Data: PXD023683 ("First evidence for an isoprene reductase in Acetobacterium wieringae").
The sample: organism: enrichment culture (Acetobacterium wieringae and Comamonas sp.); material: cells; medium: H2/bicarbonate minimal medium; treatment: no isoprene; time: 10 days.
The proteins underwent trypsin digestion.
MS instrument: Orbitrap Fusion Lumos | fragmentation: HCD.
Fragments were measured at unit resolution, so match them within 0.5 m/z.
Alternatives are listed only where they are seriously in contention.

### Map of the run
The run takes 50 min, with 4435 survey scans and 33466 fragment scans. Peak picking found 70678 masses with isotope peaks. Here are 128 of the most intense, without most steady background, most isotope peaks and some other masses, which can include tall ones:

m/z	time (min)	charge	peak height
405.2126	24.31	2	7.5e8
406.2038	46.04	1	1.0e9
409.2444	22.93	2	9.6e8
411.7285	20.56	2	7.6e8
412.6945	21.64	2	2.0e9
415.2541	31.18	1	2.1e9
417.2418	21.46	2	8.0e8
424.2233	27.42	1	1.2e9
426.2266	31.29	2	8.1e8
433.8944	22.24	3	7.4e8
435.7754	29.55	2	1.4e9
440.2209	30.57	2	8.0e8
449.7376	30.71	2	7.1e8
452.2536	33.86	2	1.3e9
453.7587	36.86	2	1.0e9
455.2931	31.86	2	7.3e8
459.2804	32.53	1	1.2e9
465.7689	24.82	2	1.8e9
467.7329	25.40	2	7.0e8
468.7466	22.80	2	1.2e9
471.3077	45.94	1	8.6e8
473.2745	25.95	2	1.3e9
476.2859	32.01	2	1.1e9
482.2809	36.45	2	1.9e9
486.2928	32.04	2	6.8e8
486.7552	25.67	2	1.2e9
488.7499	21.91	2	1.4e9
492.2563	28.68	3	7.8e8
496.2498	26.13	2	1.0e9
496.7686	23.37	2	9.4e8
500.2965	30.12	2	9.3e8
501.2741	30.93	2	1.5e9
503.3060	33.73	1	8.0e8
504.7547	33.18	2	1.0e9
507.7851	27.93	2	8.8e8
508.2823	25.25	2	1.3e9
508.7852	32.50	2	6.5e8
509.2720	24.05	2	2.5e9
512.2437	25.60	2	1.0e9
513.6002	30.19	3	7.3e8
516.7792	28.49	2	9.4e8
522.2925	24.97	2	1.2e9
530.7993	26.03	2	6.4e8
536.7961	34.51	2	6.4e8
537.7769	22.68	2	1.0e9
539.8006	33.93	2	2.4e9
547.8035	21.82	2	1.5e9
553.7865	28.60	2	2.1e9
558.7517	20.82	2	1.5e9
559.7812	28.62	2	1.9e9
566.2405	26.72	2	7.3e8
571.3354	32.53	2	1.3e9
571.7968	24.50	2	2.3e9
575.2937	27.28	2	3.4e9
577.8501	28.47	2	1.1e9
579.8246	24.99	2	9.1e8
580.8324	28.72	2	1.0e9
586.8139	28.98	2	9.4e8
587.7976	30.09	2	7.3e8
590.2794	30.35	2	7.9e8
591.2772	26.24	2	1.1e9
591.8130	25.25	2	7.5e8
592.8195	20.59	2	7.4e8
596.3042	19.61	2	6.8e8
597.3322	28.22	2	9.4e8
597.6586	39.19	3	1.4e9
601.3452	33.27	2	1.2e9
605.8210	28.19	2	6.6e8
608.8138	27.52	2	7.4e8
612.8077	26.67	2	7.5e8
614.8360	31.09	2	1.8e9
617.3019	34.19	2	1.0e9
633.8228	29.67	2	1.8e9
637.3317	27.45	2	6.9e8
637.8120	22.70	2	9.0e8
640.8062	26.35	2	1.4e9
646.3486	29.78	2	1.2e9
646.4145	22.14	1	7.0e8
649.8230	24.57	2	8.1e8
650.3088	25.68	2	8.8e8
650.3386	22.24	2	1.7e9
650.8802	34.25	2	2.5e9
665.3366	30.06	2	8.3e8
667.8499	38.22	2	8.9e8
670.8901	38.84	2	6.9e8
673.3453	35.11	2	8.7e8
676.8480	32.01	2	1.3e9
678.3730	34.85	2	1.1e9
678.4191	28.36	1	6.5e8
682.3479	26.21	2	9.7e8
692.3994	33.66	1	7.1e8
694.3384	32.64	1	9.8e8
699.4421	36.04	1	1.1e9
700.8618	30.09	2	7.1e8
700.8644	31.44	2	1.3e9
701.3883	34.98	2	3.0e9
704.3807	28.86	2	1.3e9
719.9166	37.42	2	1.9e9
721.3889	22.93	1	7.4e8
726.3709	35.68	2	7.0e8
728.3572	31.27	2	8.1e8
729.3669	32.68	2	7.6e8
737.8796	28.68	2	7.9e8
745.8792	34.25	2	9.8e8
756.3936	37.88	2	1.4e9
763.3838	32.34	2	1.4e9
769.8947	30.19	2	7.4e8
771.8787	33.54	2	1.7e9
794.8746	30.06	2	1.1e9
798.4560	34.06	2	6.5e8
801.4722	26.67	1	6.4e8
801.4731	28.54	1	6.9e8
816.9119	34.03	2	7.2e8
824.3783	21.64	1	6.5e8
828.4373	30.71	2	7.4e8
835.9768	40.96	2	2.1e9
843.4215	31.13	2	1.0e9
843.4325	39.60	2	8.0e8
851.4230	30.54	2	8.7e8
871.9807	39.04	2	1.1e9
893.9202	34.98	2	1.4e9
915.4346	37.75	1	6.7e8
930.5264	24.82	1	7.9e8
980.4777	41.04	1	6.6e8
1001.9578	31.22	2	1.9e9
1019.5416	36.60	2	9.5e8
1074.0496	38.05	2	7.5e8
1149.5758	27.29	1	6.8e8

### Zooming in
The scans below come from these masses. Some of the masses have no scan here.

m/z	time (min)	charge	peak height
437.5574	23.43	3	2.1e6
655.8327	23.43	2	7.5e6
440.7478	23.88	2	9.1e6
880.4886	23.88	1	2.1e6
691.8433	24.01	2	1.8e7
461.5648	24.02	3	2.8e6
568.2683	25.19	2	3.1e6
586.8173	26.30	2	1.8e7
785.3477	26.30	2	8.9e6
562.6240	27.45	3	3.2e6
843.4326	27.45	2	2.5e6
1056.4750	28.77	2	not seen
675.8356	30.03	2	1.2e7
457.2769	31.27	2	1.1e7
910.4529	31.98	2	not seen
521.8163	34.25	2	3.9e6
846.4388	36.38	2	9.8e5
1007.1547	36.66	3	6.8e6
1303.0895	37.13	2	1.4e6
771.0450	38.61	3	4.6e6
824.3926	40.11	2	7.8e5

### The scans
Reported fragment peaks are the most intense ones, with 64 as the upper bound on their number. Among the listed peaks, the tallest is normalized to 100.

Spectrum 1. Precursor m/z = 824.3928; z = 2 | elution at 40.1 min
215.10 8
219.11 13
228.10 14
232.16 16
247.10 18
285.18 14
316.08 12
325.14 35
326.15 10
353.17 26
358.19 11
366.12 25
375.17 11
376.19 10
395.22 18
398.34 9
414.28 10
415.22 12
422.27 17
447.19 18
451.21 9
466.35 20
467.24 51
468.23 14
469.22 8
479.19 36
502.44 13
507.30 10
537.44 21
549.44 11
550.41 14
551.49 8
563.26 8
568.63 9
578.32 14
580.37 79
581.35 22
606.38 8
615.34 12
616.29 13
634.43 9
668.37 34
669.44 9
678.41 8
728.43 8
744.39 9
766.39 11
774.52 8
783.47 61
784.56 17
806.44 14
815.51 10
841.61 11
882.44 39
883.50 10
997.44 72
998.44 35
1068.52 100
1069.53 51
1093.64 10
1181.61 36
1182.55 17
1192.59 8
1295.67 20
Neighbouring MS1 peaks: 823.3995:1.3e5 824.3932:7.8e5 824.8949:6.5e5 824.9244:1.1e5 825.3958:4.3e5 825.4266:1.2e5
Candidate sequences:
#1 (-17.03)-QAGLNLADVDMAAYGR (99%)
Fragment annotation: 215.10 (y2-NH3); 232.16 (y2); 353.17 (b4); 395.22 (y3); 466.35 (y4); 467.24 (b5); 468.23 (b5 M+1); 537.44 (y5); 563.26 (b6-NH3); 580.37 (b6); 581.35 (b6 M+1); 634.43 (b7-NH3); 668.37 (y6); 669.44 (y6 M+1); 766.39 (b8); 783.47 (y7); 784.56 (y7 M+1); 815.51 (prec-H2O 2+); 882.44 (y8); 883.50 (y8 M+1); 997.44 (y9); 998.44 (y9 M+1); 1068.52 (y10); 1069.53 (y10 M+1); 1181.61 (y11); 1295.67 (y12)

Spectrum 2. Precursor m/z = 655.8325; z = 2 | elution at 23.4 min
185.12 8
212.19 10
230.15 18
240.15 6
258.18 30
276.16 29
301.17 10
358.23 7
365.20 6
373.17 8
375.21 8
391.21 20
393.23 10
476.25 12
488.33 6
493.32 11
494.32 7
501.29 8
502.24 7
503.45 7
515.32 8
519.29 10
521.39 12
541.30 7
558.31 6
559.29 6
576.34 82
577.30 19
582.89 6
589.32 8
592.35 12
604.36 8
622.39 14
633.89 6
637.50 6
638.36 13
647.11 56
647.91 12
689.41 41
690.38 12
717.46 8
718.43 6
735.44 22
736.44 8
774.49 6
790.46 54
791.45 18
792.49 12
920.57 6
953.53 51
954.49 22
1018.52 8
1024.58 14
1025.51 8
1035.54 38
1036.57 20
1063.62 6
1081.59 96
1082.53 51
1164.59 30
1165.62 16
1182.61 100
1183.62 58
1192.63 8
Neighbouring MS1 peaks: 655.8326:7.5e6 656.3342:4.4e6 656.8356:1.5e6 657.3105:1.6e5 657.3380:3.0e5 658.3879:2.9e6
Candidate sequences:
#1 KTGAYTIGQDEK (99%)
Fragment annotation: 212.19 (b2-H2O); 230.15 (b2); 258.18 (y2-H2O); 276.16 (y2); 358.23 (b4); 373.17 (y3-H2O); 391.21 (y3); 493.32 (a5); 501.29 (y4-H2O); 503.45 (b5-H2O); 519.29 (y4); 521.39 (b5); 541.30 (y10 2+); 558.31 (y5-H2O); 576.34 (y5); 577.30 (y5 M+1); 604.36 (b6-H2O); 622.39 (b6); 647.11 (prec-H2O 2+); 689.41 (y6); 690.38 (y6 M+1); 717.46 (b7-H2O); 735.44 (b7); 736.44 (b7 M+1); 774.49 (b8-H2O); 790.46 (y7); 791.45 (y7 M+1); 792.49 (b8); 920.57 (b9); 953.53 (y8); 954.49 (y8 M+1); 1018.52 (b10-NH3); 1024.58 (y9); 1025.51 (y9 M+1); 1035.54 (b10); 1036.57 (b10 M+1); 1063.62 (y10-H2O); 1081.59 (y10); 1082.53 (y10 M+1); 1164.59 (b11); 1182.61 (y11); 1183.62 (y11 M+1)

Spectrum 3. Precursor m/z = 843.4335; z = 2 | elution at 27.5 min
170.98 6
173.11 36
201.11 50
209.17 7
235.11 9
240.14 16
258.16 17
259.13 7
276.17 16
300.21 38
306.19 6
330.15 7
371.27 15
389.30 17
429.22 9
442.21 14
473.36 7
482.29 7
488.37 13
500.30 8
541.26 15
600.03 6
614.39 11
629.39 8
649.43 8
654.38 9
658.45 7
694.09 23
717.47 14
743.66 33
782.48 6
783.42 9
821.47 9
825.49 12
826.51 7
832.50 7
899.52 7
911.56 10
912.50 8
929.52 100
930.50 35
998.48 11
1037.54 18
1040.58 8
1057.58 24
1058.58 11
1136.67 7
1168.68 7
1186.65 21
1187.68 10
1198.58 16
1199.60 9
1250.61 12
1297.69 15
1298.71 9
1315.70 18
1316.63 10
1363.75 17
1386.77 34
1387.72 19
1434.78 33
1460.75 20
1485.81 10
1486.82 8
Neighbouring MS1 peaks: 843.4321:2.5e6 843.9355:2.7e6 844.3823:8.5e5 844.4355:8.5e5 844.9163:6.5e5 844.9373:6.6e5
Candidate sequences:
#1 SIVAEEKPDNDVLEK (99%)
Fragment annotation: 173.11 (a2); 201.11 (b2); 258.16 (y2-H2O); 276.17 (y2); 300.21 (b3); 371.27 (b4); 389.30 (y3); 482.29 (b5-H2O); 488.37 (y4); 500.30 (b5); 600.03 (b11 2+); 629.39 (b6); 658.45 (y11 2+); 694.09 (y12 2+); 717.47 (y6); 743.66 (y13 2+); 832.50 (y7); 911.56 (y8-H2O); 929.52 (y8); 930.50 (y8 M+1); 1040.58 (y9-NH3); 1057.58 (y9); 1058.58 (y9 M+1); 1168.68 (y10-H2O); 1186.65 (y10); 1187.68 (y10 M+1); 1198.58 (b11); 1199.60 (b11 M+1); 1297.69 (b12); 1298.71 (b12 M+1); 1315.70 (y11); 1316.63 (y11 M+1); 1386.77 (y12); 1387.72 (y12 M+1); 1485.81 (y13); 1486.82 (y13 M+1)

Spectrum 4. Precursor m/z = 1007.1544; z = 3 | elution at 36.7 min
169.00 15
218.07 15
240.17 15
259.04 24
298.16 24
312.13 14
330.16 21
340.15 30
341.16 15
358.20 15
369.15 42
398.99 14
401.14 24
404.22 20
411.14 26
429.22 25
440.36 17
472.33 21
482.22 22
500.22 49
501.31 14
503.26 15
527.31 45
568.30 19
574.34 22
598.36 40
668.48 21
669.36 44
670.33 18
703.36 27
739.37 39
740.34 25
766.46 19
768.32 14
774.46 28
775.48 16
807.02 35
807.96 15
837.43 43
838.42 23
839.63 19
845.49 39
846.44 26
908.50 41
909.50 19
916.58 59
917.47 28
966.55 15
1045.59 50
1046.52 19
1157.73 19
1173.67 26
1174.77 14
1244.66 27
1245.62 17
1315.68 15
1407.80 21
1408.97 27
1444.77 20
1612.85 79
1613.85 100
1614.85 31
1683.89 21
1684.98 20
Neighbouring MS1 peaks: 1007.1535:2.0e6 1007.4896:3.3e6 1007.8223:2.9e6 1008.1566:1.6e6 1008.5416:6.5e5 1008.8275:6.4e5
Candidate sequences:
#1 EEVAAPAAPATEQAAPAEAAQEAAAEAVDAAK (99%)
Fragment annotation: 218.07 (y2); 259.04 (b2); 330.16 (a3); 340.15 (b3-H2O); 358.20 (b3); 404.22 (y4); 411.14 (b4-H2O); 429.22 (b4); 472.33 (a5); 482.22 (b5-H2O); 500.22 (b5); 501.31 (b5 M+1); 503.26 (y5); 574.34 (y6); 668.48 (b7); 703.36 (y7); 739.37 (b8); 740.34 (b8 M+1); 774.46 (y8); 775.48 (y8 M+1); 807.02 (y17 2+); 845.49 (y9); 846.44 (y9 M+1); 916.58 (y10); 917.47 (y10 M+1); 1045.59 (y11); 1046.52 (y11 M+1); 1173.67 (y12); 1174.77 (y12 M+1); 1244.66 (y13); 1245.62 (y13 M+1); 1315.68 (y14); 1407.80 (b15); 1444.77 (y15); 1612.85 (y17); 1683.89 (y18); 1684.98 (y18 M+1)

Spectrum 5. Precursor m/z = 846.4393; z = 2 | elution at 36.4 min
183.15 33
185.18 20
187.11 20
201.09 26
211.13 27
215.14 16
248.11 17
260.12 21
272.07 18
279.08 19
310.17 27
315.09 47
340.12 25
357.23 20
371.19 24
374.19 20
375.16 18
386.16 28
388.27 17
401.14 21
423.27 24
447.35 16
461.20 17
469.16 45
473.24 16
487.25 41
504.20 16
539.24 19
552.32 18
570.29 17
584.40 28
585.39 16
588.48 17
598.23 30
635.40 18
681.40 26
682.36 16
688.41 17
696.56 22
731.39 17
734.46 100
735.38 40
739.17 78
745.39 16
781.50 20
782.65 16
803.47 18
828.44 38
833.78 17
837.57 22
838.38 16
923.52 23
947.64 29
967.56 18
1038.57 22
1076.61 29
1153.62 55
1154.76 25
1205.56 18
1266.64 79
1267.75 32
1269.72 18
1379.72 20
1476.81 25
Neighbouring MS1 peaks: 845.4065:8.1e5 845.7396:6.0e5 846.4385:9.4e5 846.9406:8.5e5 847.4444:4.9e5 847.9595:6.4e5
Candidate sequences:
#1 KSPIIDDEIEEYLK (99%)
Fragment annotation: 260.12 (y2); 423.27 (y3); 552.32 (y4); 635.40 (b11 2+); 681.40 (y5); 739.17 (y12 2+); 837.57 (prec-H2O 2+); 923.52 (y7); 1038.57 (y8); 1153.62 (y9); 1154.76 (y9 M+1); 1266.64 (y10); 1267.75 (y10 M+1); 1269.72 (b11); 1379.72 (y11); 1476.81 (y12)

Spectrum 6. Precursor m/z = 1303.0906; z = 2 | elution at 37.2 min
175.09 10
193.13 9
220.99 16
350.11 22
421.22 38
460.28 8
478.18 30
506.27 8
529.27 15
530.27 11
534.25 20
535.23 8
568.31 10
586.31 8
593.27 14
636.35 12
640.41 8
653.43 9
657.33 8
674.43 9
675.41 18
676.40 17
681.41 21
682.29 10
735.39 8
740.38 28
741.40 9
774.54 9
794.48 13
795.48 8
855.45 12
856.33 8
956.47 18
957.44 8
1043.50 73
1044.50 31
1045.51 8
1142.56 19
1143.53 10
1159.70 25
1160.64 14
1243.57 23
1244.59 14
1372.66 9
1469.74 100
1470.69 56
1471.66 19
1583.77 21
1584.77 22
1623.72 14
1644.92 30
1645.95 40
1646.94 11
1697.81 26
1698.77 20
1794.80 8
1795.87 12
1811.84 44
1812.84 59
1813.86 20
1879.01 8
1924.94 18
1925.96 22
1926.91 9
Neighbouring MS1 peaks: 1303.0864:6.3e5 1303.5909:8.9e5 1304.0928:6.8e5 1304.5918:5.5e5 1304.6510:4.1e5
Candidate sequences:
#1 GYEAIFINNNPETVSTDFDTSDR (99%)
Fragment annotation: 175.09 (y1); 193.13 (a2); 350.11 (b3); 421.22 (b4); 460.28 (y4-H2O); 478.18 (y4); 506.27 (a5); 534.25 (b5); 535.23 (b5 M+1); 593.27 (y5); 653.43 (a6); 681.41 (b6); 682.29 (b6 M+1); 735.39 (y13 2+); 740.38 (y6); 741.40 (y6 M+1); 794.48 (b7); 795.48 (b7 M+1); 855.45 (y7); 856.33 (y7 M+1); 956.47 (y8); 957.44 (y8 M+1); 1043.50 (y9); 1044.50 (y9 M+1); 1142.56 (y10); 1143.53 (y10 M+1); 1243.57 (y11); 1244.59 (y11 M+1); 1372.66 (y12); 1469.74 (y13); 1470.69 (y13 M+1); 1583.77 (y14); 1584.77 (y14 M+1); 1697.81 (y15); 1698.77 (y15 M+1); 1794.80 (y16-NH3); 1811.84 (y16); 1812.84 (y16 M+1); 1924.94 (y17); 1925.96 (y17 M+1)

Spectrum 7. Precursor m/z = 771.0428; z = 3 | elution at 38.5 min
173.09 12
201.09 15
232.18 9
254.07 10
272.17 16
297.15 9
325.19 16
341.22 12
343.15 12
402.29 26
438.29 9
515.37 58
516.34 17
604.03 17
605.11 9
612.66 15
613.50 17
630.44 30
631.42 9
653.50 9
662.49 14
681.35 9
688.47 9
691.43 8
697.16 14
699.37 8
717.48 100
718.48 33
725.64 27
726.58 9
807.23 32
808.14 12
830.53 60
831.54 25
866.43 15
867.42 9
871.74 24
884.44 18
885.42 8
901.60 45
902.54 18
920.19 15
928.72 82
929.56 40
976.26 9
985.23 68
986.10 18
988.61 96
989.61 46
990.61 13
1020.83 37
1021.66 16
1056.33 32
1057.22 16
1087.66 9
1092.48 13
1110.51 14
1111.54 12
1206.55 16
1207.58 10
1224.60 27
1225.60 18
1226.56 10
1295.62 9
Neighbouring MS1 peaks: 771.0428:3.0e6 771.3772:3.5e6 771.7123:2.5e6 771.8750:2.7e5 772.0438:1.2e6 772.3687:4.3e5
Candidate sequences:
#1 EAAALNEYPENVSALSDLGIGR + a sodium ion in place of a proton (+21.982 Da) (site open) (90%)
Fragment annotation: 173.09 (a2 or y3 2+); 201.09 (b2); 232.18 (y2); 272.17 (b3); 325.19 (b4-H2O); 343.15 (b4); 402.29 (y4); 438.29 (b5-H2O); 515.37 (y5); 516.34 (y5 M+1); 604.03 (b11-H2O 2+); 630.44 (y6); 631.42 (y6 M+1); 653.50 (b12-H2O 2+); 662.49 (b12 2+); 681.35 (b7-H2O); 699.37 (b7); 717.48 (y7); 718.48 (y7 M+1); 725.64 (y14 2+); 807.23 (y15 2+); 830.53 (y8); 831.54 (y8 M+1); 871.74 (y16 2+); 901.60 (y9); 902.54 (y9 M+1); 928.72 (y17 2+); 985.23 (y18 2+); 988.61 (y10); 989.61 (y10 M+1); 1020.83 (y19 2+); 1056.33 (y20 2+); 1087.66 (y11); 1092.48 (b10-H2O); 1110.51 (b10); 1111.54 (b10 M+1); 1206.55 (b11-H2O); 1207.58 (b11-H2O M+1); 1224.60 (b11); 1225.60 (b11 M+1)

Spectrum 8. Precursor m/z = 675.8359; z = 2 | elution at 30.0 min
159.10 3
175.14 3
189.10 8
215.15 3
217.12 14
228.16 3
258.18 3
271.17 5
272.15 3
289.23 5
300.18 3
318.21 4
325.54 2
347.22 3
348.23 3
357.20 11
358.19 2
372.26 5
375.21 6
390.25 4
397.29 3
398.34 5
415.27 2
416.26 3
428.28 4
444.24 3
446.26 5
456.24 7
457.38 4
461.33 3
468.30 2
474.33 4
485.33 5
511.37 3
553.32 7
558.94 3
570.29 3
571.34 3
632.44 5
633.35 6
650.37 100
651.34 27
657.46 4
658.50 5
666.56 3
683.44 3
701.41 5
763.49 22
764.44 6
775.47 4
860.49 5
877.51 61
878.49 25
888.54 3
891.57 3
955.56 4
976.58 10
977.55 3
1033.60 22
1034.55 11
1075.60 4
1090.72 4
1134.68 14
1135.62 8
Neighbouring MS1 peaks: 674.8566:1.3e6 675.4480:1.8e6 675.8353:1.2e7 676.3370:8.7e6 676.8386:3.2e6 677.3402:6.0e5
Candidate sequences:
#1 SETGVNLPYTGGR (99%)
Fragment annotation: 175.14 (y1); 189.10 (a2); 215.15 (y2-NH3); 217.12 (b2); 271.17 (y3-H2O); 289.23 (y3); 300.18 (b3-H2O); 318.21 (b3); 347.22 (a4); 357.20 (b4-H2O); 372.26 (y4-H2O); 375.21 (b4); 390.25 (y4); 446.26 (a5); 456.24 (b5-H2O); 474.33 (b5); 553.32 (y5); 570.29 (b6-H2O); 571.34 (b6-NH3); 633.35 (y6-NH3); 650.37 (y6); 651.34 (y6 M+1); 683.44 (b7-H2O); 701.41 (b7); 763.49 (y7); 764.44 (y7 M+1); 860.49 (y8-NH3); 877.51 (y8); 878.49 (y8 M+1); 976.58 (y9); 977.55 (y9 M+1); 1033.60 (y10); 1034.55 (y10 M+1); 1134.68 (y11); 1135.62 (y11 M+1)

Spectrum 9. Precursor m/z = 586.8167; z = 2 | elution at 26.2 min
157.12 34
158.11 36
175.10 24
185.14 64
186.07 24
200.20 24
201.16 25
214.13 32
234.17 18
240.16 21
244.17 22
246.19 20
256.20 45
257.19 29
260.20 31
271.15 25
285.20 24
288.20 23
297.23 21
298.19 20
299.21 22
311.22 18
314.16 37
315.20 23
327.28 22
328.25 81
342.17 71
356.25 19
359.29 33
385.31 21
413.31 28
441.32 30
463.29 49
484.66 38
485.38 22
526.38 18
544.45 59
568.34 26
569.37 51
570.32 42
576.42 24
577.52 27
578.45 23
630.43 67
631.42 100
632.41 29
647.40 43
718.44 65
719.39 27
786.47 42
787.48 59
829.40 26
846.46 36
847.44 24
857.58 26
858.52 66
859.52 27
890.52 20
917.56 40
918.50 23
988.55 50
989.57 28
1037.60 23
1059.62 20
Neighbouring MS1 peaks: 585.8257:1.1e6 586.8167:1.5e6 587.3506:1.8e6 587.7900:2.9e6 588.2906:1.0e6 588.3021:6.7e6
Candidate sequences:
#1 LAAAQAALSNN(+0.98)K (70%)
#2 LAAAQAALSN(+0.98)NK (25%)
These differ only in where the modification sits.
Fragment annotation, assuming the first: 157.12 (a2); 185.14 (b2); 244.17 (y2-H2O); 256.20 (b3); 299.21 (a4); 327.28 (b4); 463.29 (y4); 526.38 (b6); 576.42 (y5); 647.40 (y6); 718.44 (y7); 719.39 (y7 M+1); 829.40 (y8-NH3); 846.46 (y8); 847.44 (y8 M+1); 917.56 (y9); 918.50 (y9 M+1); 988.55 (y10); 989.57 (y10 M+1); 1059.62 (y11)

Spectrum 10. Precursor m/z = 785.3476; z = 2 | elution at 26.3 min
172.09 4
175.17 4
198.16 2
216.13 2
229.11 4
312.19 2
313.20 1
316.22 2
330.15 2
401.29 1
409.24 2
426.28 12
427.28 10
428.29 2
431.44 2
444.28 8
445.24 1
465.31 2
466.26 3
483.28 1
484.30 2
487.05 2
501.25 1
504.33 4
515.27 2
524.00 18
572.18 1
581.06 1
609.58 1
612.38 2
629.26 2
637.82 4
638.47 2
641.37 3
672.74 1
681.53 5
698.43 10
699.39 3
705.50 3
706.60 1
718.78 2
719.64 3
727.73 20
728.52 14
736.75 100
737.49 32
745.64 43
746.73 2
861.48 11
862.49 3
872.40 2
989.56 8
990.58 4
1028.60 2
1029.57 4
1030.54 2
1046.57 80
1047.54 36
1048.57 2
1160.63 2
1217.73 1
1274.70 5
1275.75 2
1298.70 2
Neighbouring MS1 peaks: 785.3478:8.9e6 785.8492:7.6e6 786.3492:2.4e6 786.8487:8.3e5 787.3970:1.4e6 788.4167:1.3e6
Candidate sequences: unassigned

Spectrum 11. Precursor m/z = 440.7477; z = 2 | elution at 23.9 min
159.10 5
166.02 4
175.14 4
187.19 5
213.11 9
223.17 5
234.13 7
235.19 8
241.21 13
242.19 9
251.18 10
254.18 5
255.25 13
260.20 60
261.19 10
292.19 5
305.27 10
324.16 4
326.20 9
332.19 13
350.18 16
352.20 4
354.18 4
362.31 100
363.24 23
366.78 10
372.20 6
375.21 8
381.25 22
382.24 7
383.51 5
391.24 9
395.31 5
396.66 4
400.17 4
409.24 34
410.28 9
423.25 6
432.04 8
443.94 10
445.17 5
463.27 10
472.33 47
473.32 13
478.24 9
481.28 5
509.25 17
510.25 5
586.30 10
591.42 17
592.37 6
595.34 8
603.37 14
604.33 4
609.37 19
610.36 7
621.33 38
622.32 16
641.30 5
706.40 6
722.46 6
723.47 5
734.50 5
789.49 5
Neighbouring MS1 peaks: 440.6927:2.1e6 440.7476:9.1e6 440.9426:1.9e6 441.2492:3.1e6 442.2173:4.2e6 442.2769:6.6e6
Candidate sequences:
#1 GTIHPDIK (99%)
Fragment annotation: 159.10 (b2); 254.18 (b3-H2O); 260.20 (y2); 305.27 (y5 2+); 375.21 (y3); 381.25 (a4); 391.24 (b4-H2O); 409.24 (b4); 410.28 (b4 M+1); 472.33 (y4); 473.32 (y4 M+1); 603.37 (b6-H2O); 604.33 (b6-H2O M+1); 609.37 (y5); 610.36 (y5 M+1); 621.33 (b6); 622.32 (b6 M+1); 706.40 (a7); 722.46 (y6); 734.50 (b7)

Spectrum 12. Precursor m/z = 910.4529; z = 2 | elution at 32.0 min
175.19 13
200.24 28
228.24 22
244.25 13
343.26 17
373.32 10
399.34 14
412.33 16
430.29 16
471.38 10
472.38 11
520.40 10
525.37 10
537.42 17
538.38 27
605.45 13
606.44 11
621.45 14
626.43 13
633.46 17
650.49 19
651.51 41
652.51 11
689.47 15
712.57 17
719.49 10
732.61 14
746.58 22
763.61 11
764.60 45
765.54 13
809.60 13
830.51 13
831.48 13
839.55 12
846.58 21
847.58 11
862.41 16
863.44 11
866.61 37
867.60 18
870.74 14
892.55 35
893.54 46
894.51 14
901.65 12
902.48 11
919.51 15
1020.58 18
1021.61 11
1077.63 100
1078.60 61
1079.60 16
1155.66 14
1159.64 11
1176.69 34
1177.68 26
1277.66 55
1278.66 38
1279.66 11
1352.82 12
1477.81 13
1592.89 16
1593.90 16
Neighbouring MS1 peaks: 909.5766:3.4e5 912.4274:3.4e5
Candidate sequences:
#1 NIDSLTVGTTENAELSR (99%)
Fragment annotation: 175.19 (y1); 200.24 (a2); 228.24 (b2); 244.25 (y2-H2O); 343.26 (b3); 412.33 (b4-H2O); 430.29 (b4); 525.37 (b5-H2O); 626.43 (b6-H2O); 689.47 (y6); 919.51 (y8); 1020.58 (y9); 1021.61 (y9 M+1); 1077.63 (y10); 1078.60 (y10 M+1); 1159.64 (y11-NH3); 1176.69 (y11); 1177.68 (y11 M+1); 1277.66 (y12); 1278.66 (y12 M+1); 1477.81 (y14); 1592.89 (y15); 1593.90 (y15 M+1)

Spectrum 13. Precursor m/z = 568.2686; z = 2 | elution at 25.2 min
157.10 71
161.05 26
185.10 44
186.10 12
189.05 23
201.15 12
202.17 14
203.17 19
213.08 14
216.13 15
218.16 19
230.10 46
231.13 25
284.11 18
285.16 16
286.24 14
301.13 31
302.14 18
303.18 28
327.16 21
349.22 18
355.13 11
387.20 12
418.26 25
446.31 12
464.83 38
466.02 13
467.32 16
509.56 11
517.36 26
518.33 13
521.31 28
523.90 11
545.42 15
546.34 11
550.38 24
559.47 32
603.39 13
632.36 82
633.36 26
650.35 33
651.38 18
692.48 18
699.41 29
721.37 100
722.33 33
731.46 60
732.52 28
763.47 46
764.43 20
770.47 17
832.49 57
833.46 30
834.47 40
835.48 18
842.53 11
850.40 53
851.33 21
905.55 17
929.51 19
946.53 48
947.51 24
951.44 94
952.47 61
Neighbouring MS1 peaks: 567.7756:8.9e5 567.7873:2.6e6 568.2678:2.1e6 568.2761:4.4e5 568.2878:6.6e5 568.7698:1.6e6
Candidate sequences:
#1 ALTEAEGDMAK (99%)
Fragment annotation: 157.10 (a2); 185.10 (b2); 201.15 (y2-NH3); 218.16 (y2); 286.24 (b3); 349.22 (y3); 387.20 (a4); 521.31 (y5); 559.47 (prec-H2O 2+); 650.35 (y6); 651.38 (y6 M+1); 721.37 (y7); 722.33 (y7 M+1); 850.40 (y8); 851.33 (y8 M+1); 951.44 (y9); 952.47 (y9 M+1)

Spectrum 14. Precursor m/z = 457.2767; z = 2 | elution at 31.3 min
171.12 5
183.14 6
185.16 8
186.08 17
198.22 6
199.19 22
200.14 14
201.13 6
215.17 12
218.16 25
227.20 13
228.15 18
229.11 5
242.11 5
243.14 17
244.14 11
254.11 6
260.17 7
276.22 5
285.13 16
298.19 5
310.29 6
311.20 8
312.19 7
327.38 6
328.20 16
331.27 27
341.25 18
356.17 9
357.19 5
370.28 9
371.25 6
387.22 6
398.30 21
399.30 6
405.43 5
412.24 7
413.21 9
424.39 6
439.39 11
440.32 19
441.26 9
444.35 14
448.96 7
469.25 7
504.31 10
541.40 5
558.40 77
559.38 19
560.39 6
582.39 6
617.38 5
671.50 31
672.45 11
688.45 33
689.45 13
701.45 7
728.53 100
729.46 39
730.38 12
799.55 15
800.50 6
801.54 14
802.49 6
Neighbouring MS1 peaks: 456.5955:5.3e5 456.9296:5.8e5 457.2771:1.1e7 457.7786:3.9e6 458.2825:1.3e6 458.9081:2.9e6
Candidate sequences:
#1 GGAGINILAK (99%)
Fragment annotation: 186.08 (b3); 215.17 (a4); 218.16 (y2); 243.14 (b4); 328.20 (a5); 331.27 (y3); 356.17 (b5); 444.35 (y4); 541.40 (y5-NH3); 558.40 (y5); 559.38 (y5 M+1); 671.50 (y6); 672.45 (y6 M+1); 728.53 (y7); 729.46 (y7 M+1); 799.55 (y8); 800.50 (y8 M+1)

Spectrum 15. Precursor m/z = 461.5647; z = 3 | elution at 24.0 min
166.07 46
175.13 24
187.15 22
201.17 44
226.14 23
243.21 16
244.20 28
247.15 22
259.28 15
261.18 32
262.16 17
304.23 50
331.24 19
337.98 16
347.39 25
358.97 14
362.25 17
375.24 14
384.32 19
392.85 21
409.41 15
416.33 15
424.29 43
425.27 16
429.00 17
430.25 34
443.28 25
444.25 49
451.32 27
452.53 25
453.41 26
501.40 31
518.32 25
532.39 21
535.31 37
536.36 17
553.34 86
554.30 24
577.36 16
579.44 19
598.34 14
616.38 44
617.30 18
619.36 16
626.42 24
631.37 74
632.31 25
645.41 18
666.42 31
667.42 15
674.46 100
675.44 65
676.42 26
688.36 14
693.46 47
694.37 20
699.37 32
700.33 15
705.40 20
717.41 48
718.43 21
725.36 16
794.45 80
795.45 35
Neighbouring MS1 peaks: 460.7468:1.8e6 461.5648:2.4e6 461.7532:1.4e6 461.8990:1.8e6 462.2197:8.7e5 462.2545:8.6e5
Candidate sequences:
#1 KATEADTLEYNK (99%)
Fragment annotation: 243.21 (y2-H2O); 244.20 (y2-NH3); 261.18 (y2); 384.32 (y6 2+); 424.29 (y3); 425.27 (y3 M+1); 430.25 (b4); 501.40 (b5); 553.34 (y4); 554.30 (y4 M+1); 598.34 (b6-H2O); 616.38 (b6); 617.30 (b6 M+1); 666.42 (y5); 667.42 (y5 M+1); 717.41 (b7); 718.43 (b7 M+1)

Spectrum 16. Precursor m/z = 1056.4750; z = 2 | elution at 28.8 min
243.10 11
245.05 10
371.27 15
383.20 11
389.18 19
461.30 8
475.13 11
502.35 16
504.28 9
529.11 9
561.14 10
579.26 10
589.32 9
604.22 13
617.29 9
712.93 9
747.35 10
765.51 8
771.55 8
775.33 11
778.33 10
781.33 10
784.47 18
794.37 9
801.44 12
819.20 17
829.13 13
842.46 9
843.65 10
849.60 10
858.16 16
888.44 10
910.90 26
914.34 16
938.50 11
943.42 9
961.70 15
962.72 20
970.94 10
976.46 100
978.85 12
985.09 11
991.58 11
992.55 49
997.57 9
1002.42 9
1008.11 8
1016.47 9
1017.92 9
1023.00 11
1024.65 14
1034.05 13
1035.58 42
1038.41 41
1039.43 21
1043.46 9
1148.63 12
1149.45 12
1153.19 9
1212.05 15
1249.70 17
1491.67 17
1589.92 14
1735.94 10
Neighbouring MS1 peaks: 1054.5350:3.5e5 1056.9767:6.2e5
Candidate sequences:
#1 VNYDENGATLTDSDDLQNK (99%)
Fragment annotation: 243.10 (y2-H2O); 371.27 (y3-H2O); 389.18 (y3); 475.13 (b4-NH3); 502.35 (y4); 604.22 (b5-NH3); 617.29 (y5); 775.33 (b7-NH3); 801.44 (y7-H2O); 819.20 (y7); 1035.58 (y9); 1148.63 (y10); 1249.70 (y11); 1491.67 (y14); 1735.94 (y16)

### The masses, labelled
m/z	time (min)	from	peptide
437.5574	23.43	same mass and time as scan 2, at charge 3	KTGAYTIGQDEK
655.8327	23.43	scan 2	KTGAYTIGQDEK
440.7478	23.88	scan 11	GTIHPDIK
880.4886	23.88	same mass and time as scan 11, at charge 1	GTIHPDIK
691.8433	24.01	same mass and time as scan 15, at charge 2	KATEADTLEYNK
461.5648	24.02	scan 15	KATEADTLEYNK
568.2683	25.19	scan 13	ALTEAEGDMAK
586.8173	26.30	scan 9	LAAAQAALSNN(+0.98)K (site uncertain)
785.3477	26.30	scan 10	unknown
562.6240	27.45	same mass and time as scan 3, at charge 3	SIVAEEKPDNDVLEK
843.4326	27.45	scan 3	SIVAEEKPDNDVLEK
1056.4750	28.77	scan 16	VNYDENGATLTDSDDLQNK
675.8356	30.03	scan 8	SETGVNLPYTGGR
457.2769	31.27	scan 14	GGAGINILAK
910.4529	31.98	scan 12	NIDSLTVGTTENAELSR
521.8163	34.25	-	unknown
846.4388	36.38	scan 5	KSPIIDDEIEEYLK
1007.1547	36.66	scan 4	EEVAAPAAPATEQAAPAEAAQEAAAEAVDAAK
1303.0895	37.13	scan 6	GYEAIFINNNPETVSTDFDTSDR
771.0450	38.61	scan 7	EAAALNEYPENVSALSDLGIGR with a sodium ion in place of a proton (+21.982 Da); the site is not settled
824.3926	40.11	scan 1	(-17.03)-QAGLNLADVDMAAYGR